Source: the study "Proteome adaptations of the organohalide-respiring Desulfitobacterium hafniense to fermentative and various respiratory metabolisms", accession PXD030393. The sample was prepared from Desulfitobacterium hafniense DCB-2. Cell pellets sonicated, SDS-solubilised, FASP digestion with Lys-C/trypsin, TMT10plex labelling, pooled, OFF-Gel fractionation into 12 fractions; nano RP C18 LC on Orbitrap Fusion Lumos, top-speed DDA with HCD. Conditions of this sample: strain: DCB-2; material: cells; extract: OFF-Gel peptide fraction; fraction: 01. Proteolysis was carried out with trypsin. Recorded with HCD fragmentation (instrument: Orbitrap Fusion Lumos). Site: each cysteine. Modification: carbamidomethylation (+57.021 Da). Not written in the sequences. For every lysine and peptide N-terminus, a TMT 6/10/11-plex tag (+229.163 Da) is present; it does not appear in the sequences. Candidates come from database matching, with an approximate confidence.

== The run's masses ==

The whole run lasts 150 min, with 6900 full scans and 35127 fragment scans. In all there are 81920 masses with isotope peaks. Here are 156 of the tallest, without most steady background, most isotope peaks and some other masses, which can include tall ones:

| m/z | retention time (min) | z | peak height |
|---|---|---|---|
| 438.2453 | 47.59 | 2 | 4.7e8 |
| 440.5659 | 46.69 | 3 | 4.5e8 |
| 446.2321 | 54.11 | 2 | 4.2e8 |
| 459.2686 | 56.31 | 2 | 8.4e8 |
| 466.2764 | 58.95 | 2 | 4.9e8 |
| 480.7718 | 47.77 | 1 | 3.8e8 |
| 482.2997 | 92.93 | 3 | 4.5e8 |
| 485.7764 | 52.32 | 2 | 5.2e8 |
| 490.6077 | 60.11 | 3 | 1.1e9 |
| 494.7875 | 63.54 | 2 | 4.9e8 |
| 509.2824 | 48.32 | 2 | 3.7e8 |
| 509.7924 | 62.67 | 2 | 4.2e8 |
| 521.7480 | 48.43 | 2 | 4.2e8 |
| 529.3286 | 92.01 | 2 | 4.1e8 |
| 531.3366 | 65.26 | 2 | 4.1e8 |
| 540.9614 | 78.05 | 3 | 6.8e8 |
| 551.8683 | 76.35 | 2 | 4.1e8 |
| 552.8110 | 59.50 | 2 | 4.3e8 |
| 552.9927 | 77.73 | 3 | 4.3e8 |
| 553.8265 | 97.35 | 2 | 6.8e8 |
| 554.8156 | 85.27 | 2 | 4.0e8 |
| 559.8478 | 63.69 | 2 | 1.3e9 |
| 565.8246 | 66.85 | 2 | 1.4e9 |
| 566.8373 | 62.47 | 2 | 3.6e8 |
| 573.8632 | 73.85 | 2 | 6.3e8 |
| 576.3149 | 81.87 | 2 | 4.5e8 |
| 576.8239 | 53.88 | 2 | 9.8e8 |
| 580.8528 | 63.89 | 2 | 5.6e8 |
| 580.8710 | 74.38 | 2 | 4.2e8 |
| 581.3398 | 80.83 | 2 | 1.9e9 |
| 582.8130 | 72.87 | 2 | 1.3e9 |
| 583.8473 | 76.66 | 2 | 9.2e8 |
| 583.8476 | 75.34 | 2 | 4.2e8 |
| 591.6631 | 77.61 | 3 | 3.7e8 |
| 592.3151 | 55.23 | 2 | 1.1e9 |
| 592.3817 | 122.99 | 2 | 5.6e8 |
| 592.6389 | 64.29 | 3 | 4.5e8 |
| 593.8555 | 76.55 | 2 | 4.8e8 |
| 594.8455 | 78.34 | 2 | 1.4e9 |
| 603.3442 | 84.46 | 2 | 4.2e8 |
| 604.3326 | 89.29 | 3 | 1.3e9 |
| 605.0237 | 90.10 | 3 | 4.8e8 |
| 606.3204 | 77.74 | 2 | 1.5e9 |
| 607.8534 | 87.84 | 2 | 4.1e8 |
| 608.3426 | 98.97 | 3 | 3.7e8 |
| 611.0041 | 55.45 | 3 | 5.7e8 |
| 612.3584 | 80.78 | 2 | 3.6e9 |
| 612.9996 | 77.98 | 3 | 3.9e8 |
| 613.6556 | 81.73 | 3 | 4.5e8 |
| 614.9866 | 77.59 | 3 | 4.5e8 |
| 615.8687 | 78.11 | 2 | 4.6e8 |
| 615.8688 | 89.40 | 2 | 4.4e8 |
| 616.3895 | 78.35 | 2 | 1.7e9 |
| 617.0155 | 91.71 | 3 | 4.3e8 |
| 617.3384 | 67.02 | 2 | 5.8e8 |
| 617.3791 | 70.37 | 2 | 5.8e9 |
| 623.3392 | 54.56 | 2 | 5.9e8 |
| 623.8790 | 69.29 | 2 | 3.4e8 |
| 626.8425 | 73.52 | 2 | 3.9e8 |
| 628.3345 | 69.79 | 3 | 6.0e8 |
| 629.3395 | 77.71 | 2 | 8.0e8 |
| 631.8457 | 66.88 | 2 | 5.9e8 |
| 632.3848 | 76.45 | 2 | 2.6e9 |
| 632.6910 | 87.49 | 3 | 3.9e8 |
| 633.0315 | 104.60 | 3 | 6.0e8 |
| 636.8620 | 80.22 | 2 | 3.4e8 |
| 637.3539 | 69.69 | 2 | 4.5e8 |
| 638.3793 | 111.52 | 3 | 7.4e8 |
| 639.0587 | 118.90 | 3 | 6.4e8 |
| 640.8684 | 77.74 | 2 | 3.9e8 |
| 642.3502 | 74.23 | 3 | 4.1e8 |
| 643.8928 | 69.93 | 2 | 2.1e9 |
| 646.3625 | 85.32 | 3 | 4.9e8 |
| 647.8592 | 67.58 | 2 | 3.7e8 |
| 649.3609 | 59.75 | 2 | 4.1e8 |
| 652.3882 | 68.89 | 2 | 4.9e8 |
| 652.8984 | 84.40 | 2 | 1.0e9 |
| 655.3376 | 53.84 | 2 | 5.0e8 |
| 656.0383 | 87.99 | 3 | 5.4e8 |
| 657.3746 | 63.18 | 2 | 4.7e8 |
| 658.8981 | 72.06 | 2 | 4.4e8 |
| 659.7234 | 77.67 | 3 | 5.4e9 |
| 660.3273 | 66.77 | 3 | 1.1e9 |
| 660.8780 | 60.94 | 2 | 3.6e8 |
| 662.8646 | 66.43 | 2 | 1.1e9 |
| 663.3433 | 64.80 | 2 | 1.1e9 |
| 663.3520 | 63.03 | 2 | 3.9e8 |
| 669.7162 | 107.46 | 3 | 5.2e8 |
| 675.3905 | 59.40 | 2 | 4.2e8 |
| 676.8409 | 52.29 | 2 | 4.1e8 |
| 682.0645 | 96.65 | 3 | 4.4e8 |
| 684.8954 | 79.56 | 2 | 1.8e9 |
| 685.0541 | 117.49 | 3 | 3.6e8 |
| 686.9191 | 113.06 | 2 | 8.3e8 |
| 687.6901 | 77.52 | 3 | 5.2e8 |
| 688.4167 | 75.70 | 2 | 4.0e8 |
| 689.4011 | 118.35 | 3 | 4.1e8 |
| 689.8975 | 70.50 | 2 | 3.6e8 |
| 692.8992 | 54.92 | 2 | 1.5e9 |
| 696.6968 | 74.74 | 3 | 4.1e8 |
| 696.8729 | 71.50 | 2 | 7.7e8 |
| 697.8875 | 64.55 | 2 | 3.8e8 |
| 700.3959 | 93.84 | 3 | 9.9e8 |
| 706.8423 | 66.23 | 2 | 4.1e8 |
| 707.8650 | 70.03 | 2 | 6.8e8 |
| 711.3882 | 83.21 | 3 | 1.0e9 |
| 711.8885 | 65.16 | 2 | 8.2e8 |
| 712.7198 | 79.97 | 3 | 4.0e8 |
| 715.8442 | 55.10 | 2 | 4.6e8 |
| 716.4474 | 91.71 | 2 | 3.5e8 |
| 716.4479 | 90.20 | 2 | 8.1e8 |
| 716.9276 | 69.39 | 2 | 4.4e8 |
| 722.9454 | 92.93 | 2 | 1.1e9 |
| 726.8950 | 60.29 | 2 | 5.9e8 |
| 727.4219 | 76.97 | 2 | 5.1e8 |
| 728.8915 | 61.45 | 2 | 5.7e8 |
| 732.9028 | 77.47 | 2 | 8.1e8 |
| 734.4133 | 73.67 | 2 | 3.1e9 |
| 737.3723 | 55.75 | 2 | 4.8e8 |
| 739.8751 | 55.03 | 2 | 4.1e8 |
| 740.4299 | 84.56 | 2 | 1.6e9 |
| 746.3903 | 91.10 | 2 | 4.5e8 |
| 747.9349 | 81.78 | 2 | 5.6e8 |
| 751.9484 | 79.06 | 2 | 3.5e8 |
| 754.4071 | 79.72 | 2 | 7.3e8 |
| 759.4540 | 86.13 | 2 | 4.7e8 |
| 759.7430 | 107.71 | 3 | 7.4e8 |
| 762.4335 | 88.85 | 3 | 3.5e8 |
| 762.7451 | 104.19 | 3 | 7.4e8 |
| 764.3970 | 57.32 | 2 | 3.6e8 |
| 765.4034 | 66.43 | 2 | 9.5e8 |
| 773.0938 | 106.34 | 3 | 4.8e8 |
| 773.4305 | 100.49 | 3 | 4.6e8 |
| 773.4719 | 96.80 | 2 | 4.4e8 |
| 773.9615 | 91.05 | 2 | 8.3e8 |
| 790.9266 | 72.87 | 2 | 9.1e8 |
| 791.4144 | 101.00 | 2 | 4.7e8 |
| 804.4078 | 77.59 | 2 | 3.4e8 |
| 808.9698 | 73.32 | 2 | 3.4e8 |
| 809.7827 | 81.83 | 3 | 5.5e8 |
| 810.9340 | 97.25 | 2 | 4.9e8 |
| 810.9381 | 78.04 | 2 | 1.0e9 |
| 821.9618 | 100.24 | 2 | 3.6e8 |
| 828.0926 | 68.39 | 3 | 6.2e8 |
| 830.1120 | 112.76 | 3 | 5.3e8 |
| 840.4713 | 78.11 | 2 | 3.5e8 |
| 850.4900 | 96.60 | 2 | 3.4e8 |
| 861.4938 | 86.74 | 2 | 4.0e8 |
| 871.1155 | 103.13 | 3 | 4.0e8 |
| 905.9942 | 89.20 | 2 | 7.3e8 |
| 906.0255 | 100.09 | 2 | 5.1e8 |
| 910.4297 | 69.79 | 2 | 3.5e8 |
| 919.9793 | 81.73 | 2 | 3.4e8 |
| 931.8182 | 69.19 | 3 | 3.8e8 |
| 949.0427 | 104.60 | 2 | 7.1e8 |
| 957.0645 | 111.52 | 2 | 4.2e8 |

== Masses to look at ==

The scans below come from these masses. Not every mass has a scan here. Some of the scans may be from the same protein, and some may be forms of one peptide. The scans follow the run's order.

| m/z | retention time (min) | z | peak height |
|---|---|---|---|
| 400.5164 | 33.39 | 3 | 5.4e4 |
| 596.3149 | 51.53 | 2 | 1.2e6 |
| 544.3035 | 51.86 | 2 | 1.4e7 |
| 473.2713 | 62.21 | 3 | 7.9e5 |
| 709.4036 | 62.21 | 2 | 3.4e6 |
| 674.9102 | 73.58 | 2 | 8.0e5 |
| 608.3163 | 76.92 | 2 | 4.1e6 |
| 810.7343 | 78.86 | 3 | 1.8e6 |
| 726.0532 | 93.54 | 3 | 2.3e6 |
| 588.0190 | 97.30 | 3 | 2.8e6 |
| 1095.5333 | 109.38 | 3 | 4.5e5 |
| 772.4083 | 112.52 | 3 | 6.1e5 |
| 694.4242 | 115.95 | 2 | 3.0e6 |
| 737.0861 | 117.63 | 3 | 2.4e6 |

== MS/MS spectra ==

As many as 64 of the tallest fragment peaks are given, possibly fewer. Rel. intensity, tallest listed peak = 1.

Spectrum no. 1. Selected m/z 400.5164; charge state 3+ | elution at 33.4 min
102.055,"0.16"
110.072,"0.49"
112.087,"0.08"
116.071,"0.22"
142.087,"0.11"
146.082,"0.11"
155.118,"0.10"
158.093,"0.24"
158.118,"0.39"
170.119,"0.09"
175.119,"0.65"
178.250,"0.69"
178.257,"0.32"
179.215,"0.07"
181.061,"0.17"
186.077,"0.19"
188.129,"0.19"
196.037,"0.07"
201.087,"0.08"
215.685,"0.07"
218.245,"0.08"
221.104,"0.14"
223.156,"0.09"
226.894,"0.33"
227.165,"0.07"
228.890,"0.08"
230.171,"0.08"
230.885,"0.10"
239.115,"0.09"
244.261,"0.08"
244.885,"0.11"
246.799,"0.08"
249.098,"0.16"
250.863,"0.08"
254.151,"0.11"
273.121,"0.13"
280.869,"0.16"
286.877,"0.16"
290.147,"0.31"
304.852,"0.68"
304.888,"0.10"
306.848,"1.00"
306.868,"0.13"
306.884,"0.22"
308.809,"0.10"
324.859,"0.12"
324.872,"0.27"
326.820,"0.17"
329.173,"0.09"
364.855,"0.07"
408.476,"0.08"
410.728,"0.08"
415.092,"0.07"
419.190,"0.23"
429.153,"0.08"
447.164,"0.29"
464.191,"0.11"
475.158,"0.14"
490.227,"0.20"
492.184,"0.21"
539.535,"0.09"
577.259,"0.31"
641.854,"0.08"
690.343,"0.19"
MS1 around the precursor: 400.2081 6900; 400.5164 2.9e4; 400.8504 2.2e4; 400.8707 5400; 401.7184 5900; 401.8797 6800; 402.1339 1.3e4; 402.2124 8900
Best match: unassigned

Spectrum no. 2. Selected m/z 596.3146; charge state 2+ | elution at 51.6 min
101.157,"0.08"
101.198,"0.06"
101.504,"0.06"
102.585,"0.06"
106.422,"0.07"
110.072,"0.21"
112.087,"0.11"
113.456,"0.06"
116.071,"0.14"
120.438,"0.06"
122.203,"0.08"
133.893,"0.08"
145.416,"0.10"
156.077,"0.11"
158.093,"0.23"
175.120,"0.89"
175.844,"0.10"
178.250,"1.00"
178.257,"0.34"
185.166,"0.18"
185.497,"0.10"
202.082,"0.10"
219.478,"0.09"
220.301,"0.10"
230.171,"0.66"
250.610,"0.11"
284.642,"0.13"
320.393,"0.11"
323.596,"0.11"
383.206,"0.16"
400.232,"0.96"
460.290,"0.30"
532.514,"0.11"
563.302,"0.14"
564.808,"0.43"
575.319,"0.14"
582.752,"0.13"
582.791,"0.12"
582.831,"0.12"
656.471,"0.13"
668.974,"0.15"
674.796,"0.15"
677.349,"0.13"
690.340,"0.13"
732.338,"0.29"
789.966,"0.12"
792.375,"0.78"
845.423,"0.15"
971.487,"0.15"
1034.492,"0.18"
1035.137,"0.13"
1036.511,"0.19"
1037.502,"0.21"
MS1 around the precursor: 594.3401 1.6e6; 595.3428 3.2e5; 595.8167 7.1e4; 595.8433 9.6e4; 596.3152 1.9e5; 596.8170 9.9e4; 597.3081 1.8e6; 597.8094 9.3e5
Best match: NSADDLTAR (0.85)
Protein: Stage 0 sporulation protein A homolog (Dhaf_3421, B8FPK7)
Labelled peaks: 175.12: y1, 230.17: whole tag, 460.29: y4, 732.34: b5, 158.09: y1-NH3, 845.42: b6, 575.32: y5, 690.34: y6, 112.09: Imm-R-NH3

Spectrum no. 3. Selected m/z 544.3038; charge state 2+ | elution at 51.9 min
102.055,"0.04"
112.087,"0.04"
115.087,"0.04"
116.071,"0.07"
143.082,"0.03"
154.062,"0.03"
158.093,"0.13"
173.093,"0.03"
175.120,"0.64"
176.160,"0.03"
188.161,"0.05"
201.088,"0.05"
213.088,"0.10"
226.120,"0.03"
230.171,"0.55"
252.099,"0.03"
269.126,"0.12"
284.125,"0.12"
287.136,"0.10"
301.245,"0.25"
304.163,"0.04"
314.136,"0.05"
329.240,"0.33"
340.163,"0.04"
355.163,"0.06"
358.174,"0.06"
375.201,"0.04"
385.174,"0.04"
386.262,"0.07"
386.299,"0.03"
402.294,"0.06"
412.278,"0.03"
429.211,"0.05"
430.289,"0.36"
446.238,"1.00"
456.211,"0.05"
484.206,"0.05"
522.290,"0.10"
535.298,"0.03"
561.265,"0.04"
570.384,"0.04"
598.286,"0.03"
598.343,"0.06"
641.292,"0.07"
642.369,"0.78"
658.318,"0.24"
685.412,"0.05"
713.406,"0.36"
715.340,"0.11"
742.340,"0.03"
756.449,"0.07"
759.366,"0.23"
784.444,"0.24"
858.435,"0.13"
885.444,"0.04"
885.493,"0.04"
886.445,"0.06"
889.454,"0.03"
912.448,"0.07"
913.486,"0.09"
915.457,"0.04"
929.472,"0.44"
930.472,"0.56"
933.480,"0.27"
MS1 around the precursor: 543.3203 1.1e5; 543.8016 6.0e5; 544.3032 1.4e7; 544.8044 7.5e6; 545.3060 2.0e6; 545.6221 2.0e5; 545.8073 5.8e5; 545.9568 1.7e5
Best match: VTPDAAER (0.99)
Protein: S-adenosylmethionine:tRNA ribosyltransferase-isomerase (queA, B8FQV3)
Labelled peaks: 446.24: y4, 642.37: b4, 175.12: y1, 230.17: whole tag, 430.29: b2, 713.41: b5, 329.24: b1, 301.25: a1, 784.44: b6, 658.32: y6, 759.37: y7, 158.09: y1-NH3, 284.13: internal PDA, 287.14: y2-NH3, 213.09: internal PD, 913.49: b7, 641.29: y6-NH3, 756.45: a6, 355.16: internal PDAA, 402.29: a2, 358.17: y3-NH3, 314.14: internal TPD, 429.21: y4-NH3, 201.09: internal AE, 484.21: internal PDAAE, 685.41: a5, 885.49: a7, 115.09: internal AA-CO, 561.27: y5, 385.17: internal TPDA, 375.20: y3, 304.16: y2, 102.06: Imm-E, 112.09: Imm-R-NH3, 742.34: y7-NH3, 412.28: b2-H2O, 173.09: internal AE-CO, 143.08: internal AA, 535.30: precursor-H2O(2+)

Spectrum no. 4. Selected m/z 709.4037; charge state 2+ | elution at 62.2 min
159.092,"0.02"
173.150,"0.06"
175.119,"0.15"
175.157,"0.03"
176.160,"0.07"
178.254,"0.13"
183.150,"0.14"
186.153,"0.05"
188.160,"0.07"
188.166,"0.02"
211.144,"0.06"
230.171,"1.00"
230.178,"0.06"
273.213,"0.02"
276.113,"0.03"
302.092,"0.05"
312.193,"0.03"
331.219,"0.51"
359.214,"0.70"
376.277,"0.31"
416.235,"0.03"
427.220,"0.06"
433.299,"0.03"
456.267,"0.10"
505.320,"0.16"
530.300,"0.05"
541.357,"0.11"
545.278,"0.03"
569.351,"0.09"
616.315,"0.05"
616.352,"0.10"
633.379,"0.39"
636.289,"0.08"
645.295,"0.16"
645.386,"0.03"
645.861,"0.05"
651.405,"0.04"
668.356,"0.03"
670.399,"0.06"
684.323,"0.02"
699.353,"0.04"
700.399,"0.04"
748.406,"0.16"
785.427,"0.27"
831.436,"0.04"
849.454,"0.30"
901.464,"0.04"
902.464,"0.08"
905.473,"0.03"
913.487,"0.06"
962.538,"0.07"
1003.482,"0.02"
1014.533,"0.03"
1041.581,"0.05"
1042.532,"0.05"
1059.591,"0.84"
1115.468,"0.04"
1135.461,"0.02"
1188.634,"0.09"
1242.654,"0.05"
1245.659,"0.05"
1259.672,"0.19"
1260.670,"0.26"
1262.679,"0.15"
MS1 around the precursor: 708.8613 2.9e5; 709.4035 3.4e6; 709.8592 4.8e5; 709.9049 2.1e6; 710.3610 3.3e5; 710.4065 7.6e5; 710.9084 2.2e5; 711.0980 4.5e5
Best match: EPITDQEK (0.99)
Protein: Nitroreductase (Dhaf_2131, B8FS29)
Labelled peaks: 230.17: whole tag, 1059.59: y7, 359.21: b1, 331.22: a1, 633.38: y3, 376.28: y1, 849.45: y5, 785.43: b5, 505.32: y2, 748.41: y4, 183.15: internal PI-CO, 541.36: a3, 456.27: b2, 616.35: y3-NH3, 569.35: b3, 962.54: y6, 211.14: internal PI, 913.49: b6, 670.40: b4, 427.22: internal PITD, 1042.53: b7, 1041.58: y7-H2O, 530.30: y7(2+), 831.44: y5-H2O, 700.40: precursor-H2O(2+), 312.19: internal PIT, 1014.53: a7, 684.32: internal PITDQE

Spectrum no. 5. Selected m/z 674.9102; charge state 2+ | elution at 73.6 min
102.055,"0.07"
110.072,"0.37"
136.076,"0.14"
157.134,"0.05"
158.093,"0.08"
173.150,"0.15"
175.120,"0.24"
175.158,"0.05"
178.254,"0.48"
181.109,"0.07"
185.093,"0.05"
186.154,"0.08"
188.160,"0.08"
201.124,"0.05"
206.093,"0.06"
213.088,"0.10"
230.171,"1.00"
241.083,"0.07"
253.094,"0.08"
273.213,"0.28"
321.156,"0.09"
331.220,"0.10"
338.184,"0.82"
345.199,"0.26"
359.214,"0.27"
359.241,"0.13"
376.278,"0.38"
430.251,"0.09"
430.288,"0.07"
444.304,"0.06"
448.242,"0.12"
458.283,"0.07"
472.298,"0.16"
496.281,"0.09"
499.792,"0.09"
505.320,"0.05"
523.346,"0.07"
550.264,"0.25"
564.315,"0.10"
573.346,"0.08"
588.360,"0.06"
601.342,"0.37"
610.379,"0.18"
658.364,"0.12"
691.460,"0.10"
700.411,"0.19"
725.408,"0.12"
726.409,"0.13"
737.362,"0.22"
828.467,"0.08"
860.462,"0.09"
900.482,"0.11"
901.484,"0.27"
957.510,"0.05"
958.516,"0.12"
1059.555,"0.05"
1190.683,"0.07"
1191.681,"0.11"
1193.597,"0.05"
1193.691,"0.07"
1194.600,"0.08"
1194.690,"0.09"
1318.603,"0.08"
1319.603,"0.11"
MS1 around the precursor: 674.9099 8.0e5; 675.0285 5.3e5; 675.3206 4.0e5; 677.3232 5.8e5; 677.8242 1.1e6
Best match: EAIDTTIK (0.90)
Protein: L-gulonate 3-dehydrogenase (Dhaf_3999, B8FSZ3)
Labelled peaks: 230.17: whole tag, 376.28: y1, 359.21: b1, 658.36: b4, 331.22: a1, 691.46: y4, 430.25: b2, 860.46: b6, 102.06: Imm-E

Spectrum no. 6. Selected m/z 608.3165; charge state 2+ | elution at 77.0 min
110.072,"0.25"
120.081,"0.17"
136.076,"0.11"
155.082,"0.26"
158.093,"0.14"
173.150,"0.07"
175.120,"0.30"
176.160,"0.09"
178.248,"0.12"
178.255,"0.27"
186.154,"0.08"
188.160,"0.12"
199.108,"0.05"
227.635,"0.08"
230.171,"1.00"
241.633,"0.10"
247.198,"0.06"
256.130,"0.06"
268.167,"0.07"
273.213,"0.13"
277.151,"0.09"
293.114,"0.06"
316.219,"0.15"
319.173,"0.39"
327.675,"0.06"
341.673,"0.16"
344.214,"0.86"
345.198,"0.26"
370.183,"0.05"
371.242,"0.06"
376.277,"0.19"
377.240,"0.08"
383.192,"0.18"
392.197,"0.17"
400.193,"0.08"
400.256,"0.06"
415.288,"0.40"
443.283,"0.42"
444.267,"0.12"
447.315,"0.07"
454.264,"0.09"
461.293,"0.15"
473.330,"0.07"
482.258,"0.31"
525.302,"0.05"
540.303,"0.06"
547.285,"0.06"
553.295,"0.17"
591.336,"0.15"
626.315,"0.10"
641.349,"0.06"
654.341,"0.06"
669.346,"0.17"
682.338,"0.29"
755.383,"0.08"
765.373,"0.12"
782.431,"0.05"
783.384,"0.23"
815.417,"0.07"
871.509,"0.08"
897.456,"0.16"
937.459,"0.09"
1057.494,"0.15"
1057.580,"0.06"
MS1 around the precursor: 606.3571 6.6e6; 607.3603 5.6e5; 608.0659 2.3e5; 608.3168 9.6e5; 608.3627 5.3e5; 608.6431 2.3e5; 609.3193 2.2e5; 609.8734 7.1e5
Best match: FYEIDSGR (0.99)
Protein: ABC transporter related (Dhaf_2015, B8FRD7)
Labelled peaks: 230.17: whole tag, 319.17: y3, 175.12: y1, 120.08: Imm-F, 669.35: b3, 897.46: b5, 158.09: y1-NH3, 136.08: Imm-Y, 377.24: b1, 547.29: y5, 641.35: a3, 540.30: b2, 782.43: b4

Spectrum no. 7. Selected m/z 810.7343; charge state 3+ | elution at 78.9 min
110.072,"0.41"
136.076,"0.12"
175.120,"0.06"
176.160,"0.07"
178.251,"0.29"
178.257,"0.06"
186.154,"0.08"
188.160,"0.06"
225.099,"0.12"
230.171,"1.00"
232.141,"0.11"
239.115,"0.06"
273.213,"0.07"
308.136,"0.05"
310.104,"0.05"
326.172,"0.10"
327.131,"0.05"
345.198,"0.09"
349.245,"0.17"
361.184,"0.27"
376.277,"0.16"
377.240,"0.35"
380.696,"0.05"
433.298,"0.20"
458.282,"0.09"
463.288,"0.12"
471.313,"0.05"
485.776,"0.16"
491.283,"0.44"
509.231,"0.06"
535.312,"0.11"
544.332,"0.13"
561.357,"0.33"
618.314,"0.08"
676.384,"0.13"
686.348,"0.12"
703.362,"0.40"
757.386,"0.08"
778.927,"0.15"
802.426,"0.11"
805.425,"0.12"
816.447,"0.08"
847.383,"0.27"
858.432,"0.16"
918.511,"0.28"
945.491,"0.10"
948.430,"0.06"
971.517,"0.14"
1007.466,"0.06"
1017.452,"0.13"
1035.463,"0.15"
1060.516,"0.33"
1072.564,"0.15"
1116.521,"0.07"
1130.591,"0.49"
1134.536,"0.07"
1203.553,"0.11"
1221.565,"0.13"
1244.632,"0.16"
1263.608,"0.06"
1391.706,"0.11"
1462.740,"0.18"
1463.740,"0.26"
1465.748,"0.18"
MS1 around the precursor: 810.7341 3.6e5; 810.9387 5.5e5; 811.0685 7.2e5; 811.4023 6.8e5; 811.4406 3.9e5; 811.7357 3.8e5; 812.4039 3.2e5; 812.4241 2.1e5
Best match: DLCNDTSVSHTLTAPIDEGR (0.99)
Protein: L-gulonate 3-dehydrogenase (Dhaf_3999, B8FSZ3)
Labelled peaks: 230.17: whole tag, 110.07: Imm-H, 847.38: b5, 361.18: y3, 858.43: y8, 1072.56: y10, 1035.46: b7, 971.52: y9, 1221.57: b9, 1017.45: b7-H2O, 686.35: y6, 232.14: y2, 1203.55: b9-H2O, 326.17: internal PID, 345.20: b1, 458.28: b2, 757.39: y7, 618.31: b3, 1134.54: b8, 1116.52: b8-H2O, 948.43: b6, 1007.47: a7, 175.12: y1

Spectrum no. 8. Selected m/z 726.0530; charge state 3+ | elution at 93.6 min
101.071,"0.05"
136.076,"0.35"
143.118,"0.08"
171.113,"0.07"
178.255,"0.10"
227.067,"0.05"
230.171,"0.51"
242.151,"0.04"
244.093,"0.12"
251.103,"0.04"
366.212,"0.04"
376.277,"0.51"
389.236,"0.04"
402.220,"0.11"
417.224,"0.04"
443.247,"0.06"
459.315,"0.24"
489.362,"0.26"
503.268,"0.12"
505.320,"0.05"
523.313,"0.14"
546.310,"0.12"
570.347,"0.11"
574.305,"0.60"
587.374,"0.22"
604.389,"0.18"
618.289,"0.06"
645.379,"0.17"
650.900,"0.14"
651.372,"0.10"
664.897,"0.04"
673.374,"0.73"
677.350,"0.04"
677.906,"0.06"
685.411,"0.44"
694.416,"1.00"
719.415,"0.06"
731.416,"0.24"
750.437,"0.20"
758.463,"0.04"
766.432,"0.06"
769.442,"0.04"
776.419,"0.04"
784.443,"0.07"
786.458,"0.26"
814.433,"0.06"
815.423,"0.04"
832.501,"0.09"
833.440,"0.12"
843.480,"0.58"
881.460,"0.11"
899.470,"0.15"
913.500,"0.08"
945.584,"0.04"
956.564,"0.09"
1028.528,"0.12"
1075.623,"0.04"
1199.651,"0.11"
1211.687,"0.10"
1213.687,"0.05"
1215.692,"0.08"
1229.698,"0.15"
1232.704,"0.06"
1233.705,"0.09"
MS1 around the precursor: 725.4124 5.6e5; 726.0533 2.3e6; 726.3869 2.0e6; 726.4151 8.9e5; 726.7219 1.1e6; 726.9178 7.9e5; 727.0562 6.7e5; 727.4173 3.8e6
Best match: GDTAVLGLQDYYQM(ox)K (0.99)
Protein: Antitoxin (Dhaf_1690, B8FPS2)
Labelled peaks: 673.37: b5, 574.31: b4, 843.48: b7, 230.17: whole tag, 376.28: y1, 136.08: Imm-Y, 786.46: b6, 459.32: y2-CH4SO, 587.37: y3-CH4SO, 750.44: y4-CH4SO, 645.38: a5, 523.31: y2, 503.27: b3, 546.31: a4, 1028.53: y6-CH4SO, 1199.65: b10, 402.22: b2, 651.37: y3, 956.56: b8, 913.50: y5-CH4SO, 814.43: y4, 101.07: Imm-Q, 758.46: a6

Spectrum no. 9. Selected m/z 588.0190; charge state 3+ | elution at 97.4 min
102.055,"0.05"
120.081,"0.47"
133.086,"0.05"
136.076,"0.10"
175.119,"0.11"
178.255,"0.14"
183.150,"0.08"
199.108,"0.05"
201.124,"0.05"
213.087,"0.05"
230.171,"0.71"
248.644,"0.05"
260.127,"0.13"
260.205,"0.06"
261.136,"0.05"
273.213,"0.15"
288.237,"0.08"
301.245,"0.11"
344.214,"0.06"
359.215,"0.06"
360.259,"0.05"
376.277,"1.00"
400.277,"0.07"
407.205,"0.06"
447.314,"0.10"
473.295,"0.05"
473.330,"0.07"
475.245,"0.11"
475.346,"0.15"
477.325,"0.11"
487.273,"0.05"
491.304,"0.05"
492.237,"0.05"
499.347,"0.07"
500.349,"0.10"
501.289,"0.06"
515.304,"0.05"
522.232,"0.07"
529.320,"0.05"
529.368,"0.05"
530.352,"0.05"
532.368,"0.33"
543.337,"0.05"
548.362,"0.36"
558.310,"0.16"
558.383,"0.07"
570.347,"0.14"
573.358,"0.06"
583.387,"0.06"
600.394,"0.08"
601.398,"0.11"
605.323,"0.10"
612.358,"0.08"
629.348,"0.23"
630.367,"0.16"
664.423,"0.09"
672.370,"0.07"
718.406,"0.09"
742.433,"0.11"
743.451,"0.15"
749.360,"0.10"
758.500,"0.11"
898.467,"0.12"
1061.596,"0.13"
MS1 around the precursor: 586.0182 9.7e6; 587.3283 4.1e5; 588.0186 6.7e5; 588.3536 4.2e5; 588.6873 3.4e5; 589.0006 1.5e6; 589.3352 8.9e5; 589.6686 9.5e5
Best match: EALSLIDSGVATK (0.99)
Protein: L-gulonate 3-dehydrogenase (Dhaf_3999, B8FSZ3)
Labelled peaks: 376.28: y1, 230.17: whole tag, 548.36: y3, 630.37: b4, 743.45: b5, 477.33: y2, 612.36: b4-H2O, 344.21: y5-NH3(2+), 359.22: b1, 543.34: b3, 102.06: Imm-E, 530.35: y3-H2O

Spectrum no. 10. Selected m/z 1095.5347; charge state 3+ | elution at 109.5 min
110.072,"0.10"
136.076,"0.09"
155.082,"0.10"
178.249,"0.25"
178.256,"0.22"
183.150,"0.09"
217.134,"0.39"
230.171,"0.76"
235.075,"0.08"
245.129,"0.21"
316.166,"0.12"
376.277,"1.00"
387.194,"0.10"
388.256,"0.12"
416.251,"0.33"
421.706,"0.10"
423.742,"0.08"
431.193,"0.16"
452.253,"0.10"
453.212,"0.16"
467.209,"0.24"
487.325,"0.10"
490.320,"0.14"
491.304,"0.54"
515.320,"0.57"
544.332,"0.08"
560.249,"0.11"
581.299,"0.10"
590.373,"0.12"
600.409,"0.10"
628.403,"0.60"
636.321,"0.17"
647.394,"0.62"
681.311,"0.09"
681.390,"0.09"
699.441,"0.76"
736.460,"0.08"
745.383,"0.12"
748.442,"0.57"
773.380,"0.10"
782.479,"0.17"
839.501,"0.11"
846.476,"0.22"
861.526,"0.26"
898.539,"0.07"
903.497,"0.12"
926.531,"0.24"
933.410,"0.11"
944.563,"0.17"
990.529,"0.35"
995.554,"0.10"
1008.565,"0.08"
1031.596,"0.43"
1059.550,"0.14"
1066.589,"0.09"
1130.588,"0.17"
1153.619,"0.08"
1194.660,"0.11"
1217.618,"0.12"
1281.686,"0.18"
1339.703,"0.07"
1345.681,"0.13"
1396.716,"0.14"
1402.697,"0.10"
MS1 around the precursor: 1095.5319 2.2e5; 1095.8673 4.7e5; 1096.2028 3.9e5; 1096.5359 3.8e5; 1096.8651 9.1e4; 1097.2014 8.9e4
Best match: not identified

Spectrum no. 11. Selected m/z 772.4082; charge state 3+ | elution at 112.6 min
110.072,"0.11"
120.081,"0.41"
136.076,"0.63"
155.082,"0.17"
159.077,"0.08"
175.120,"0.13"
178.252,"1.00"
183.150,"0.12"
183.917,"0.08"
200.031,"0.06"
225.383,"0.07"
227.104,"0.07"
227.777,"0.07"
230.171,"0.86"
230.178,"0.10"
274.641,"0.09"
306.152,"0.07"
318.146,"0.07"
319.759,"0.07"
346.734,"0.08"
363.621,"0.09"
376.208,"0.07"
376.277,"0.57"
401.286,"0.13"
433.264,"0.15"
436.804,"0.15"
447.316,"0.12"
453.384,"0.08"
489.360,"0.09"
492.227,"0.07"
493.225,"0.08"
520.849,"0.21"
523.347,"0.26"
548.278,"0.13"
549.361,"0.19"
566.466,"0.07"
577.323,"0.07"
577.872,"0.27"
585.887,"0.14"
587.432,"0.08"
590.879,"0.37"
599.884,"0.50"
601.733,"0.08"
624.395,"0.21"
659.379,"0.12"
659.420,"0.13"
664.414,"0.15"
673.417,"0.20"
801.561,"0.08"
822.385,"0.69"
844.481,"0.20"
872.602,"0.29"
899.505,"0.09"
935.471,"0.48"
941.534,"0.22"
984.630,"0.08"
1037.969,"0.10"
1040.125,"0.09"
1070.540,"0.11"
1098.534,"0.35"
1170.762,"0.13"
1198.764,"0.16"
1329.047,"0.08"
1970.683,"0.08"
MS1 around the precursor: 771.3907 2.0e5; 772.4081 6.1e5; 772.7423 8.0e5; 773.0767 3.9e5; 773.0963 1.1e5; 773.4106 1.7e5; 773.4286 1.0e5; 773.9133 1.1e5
Best match: EGW(kyn)TDIYIYPGYTFK (0.85)
Protein: S-adenosylmethionine:tRNA ribosyltransferase-isomerase (queA, B8FQV3)
Labelled peaks: 230.17: whole tag, 822.39: b5, 136.08: Imm-Y, 376.28: y1, 935.47: b6, 120.08: Imm-F, 1098.53: b7, 523.35: y2, 941.53: y6, 624.40: y3, 844.48: y5, 1070.54: a7, 318.15: internal YPG

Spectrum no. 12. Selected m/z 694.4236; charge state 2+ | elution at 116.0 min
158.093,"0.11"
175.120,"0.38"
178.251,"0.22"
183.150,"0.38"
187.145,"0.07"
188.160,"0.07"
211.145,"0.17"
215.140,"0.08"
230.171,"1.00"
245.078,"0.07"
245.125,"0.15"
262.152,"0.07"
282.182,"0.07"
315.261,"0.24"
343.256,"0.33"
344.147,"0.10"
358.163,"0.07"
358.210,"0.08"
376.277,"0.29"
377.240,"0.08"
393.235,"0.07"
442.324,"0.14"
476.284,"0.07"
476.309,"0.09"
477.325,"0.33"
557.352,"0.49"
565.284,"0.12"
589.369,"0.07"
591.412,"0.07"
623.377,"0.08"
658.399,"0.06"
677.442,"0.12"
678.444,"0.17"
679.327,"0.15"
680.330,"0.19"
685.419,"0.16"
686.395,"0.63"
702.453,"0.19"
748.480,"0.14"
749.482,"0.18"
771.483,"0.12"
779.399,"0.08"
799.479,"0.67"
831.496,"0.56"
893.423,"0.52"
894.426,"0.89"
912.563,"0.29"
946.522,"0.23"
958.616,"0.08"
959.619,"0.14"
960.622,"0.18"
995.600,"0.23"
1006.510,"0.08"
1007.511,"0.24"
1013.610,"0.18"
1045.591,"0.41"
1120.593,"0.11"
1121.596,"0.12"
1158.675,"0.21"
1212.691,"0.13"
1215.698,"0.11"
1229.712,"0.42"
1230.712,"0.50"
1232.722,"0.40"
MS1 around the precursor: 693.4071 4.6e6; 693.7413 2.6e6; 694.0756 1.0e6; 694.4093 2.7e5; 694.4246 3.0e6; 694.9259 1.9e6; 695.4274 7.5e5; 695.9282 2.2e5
Best match: LVDELLTLSR (0.99)
Protein: histidine kinase (Dhaf_4049, B8FT43)
Labelled peaks: 230.17: whole tag, 799.48: b5, 686.40: b4, 831.50: y7, 557.35: b3, 1045.59: y9, 175.12: y1, 343.26: b1, 912.56: b6, 315.26: a1, 946.52: y8, 995.60: b7-H2O, 702.45: y6, 1013.61: b7, 685.42: precursor-H2O(2+), 245.13: y2-NH3, 442.32: b2, 771.48: a5, 158.09: y1-NH3, 344.15: internal VDE, 358.21: y3-NH3, 589.37: y5, 358.16: internal DEL, 476.28: y4, 262.15: y2, 658.40: a4
Probable second peptide in the scan: YGDGGVDILPIASLTK (3+, m/z 693.07): 376.28: y1, 477.33: y2, 565.28: b3, 677.44: y4, 679.33: b5, 748.48: y5, 893.42: b7, 958.62: y7, 1006.51: b8

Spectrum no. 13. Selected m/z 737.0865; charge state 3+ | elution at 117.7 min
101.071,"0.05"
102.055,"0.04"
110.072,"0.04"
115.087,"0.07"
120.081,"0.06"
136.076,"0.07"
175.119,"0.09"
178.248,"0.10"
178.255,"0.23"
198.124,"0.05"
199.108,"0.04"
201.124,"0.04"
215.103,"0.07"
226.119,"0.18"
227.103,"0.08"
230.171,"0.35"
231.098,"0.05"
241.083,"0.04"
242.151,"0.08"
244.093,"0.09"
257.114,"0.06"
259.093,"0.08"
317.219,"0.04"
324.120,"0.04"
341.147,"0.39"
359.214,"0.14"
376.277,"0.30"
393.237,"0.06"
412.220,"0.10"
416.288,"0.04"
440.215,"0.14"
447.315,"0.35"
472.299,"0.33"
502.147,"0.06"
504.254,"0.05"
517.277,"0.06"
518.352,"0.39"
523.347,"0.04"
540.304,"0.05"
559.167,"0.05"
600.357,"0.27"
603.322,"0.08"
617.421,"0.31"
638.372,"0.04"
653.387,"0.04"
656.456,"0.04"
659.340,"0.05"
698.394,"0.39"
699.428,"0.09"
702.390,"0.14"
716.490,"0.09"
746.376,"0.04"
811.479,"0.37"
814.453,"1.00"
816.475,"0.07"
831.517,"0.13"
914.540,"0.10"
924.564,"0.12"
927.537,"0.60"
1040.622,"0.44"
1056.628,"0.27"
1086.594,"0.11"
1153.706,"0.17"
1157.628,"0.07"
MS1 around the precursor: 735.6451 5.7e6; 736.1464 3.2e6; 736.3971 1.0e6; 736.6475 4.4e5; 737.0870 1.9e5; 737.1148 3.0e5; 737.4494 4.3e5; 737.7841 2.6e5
Best match: ELPELLQAGDVLVVNNTR (0.99)
Protein: S-adenosylmethionine:tRNA ribosyltransferase-isomerase (queA, B8FQV3)
Labelled peaks: 698.39: b4, 811.48: b5, 230.17: whole tag, 472.30: b2, 702.39: y6, 359.21: b1, 924.56: b6, 1086.59: y10, 914.54: y8, 244.09: internal AGD, 175.12: y1, 603.32: y5, 1157.63: y11, 101.07: Imm-Q, 504.25: y4, 102.06: Imm-E

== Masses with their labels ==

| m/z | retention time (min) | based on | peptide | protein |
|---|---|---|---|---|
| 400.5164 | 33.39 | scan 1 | unknown | - |
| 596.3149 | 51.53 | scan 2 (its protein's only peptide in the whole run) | NSADDLTAR | Stage 0 sporulation protein A homolog (B8FPK7) (rests on one peptide) |
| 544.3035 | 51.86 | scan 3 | VTPDAAER | queA |
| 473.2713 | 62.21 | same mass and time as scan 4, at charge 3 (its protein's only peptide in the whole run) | EPITDQEK | Nitroreductase (B8FS29) (rests on one peptide) |
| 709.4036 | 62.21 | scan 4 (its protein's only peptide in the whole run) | EPITDQEK | Nitroreductase (B8FS29) (rests on one peptide) |
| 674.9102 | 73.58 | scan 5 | EAIDTTIK | L-gulonate 3-dehydrogenase (B8FSZ3) |
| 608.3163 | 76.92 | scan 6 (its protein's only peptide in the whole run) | FYEIDSGR | ABC transporter related (B8FRD7) (rests on one peptide) |
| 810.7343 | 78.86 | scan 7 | DLCNDTSVSHTLTAPIDEGR | L-gulonate 3-dehydrogenase (B8FSZ3) |
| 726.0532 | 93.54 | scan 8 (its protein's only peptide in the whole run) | GDTAVLGLQDYYQM(ox)K | Antitoxin (B8FPS2) (rests on one peptide) |
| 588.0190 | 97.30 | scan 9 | EALSLIDSGVATK | L-gulonate 3-dehydrogenase (B8FSZ3) |
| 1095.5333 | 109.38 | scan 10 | unknown | - |
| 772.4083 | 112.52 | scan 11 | EGW(kyn)TDIYIYPGYTFK | queA |
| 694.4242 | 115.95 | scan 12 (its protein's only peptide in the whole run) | LVDELLTLSR | histidine kinase (B8FT43) (rests on one peptide) |
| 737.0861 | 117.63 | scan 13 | ELPELLQAGDVLVVNNTR | queA |

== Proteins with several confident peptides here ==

- Scans 3, 11 and 13: 3 peptides of S-adenosylmethionine:tRNA ribosyltransferase-isomerase (queA, B8FQV3). These scans cover residues 45-62, 231-238 and 274-288 of its 341 residues.
- Scans 5, 7 and 9: 3 peptides of L-gulonate 3-dehydrogenase (Dhaf_3999, B8FSZ3). These scans cover residues 204-224 and 258-277 of its 318 residues.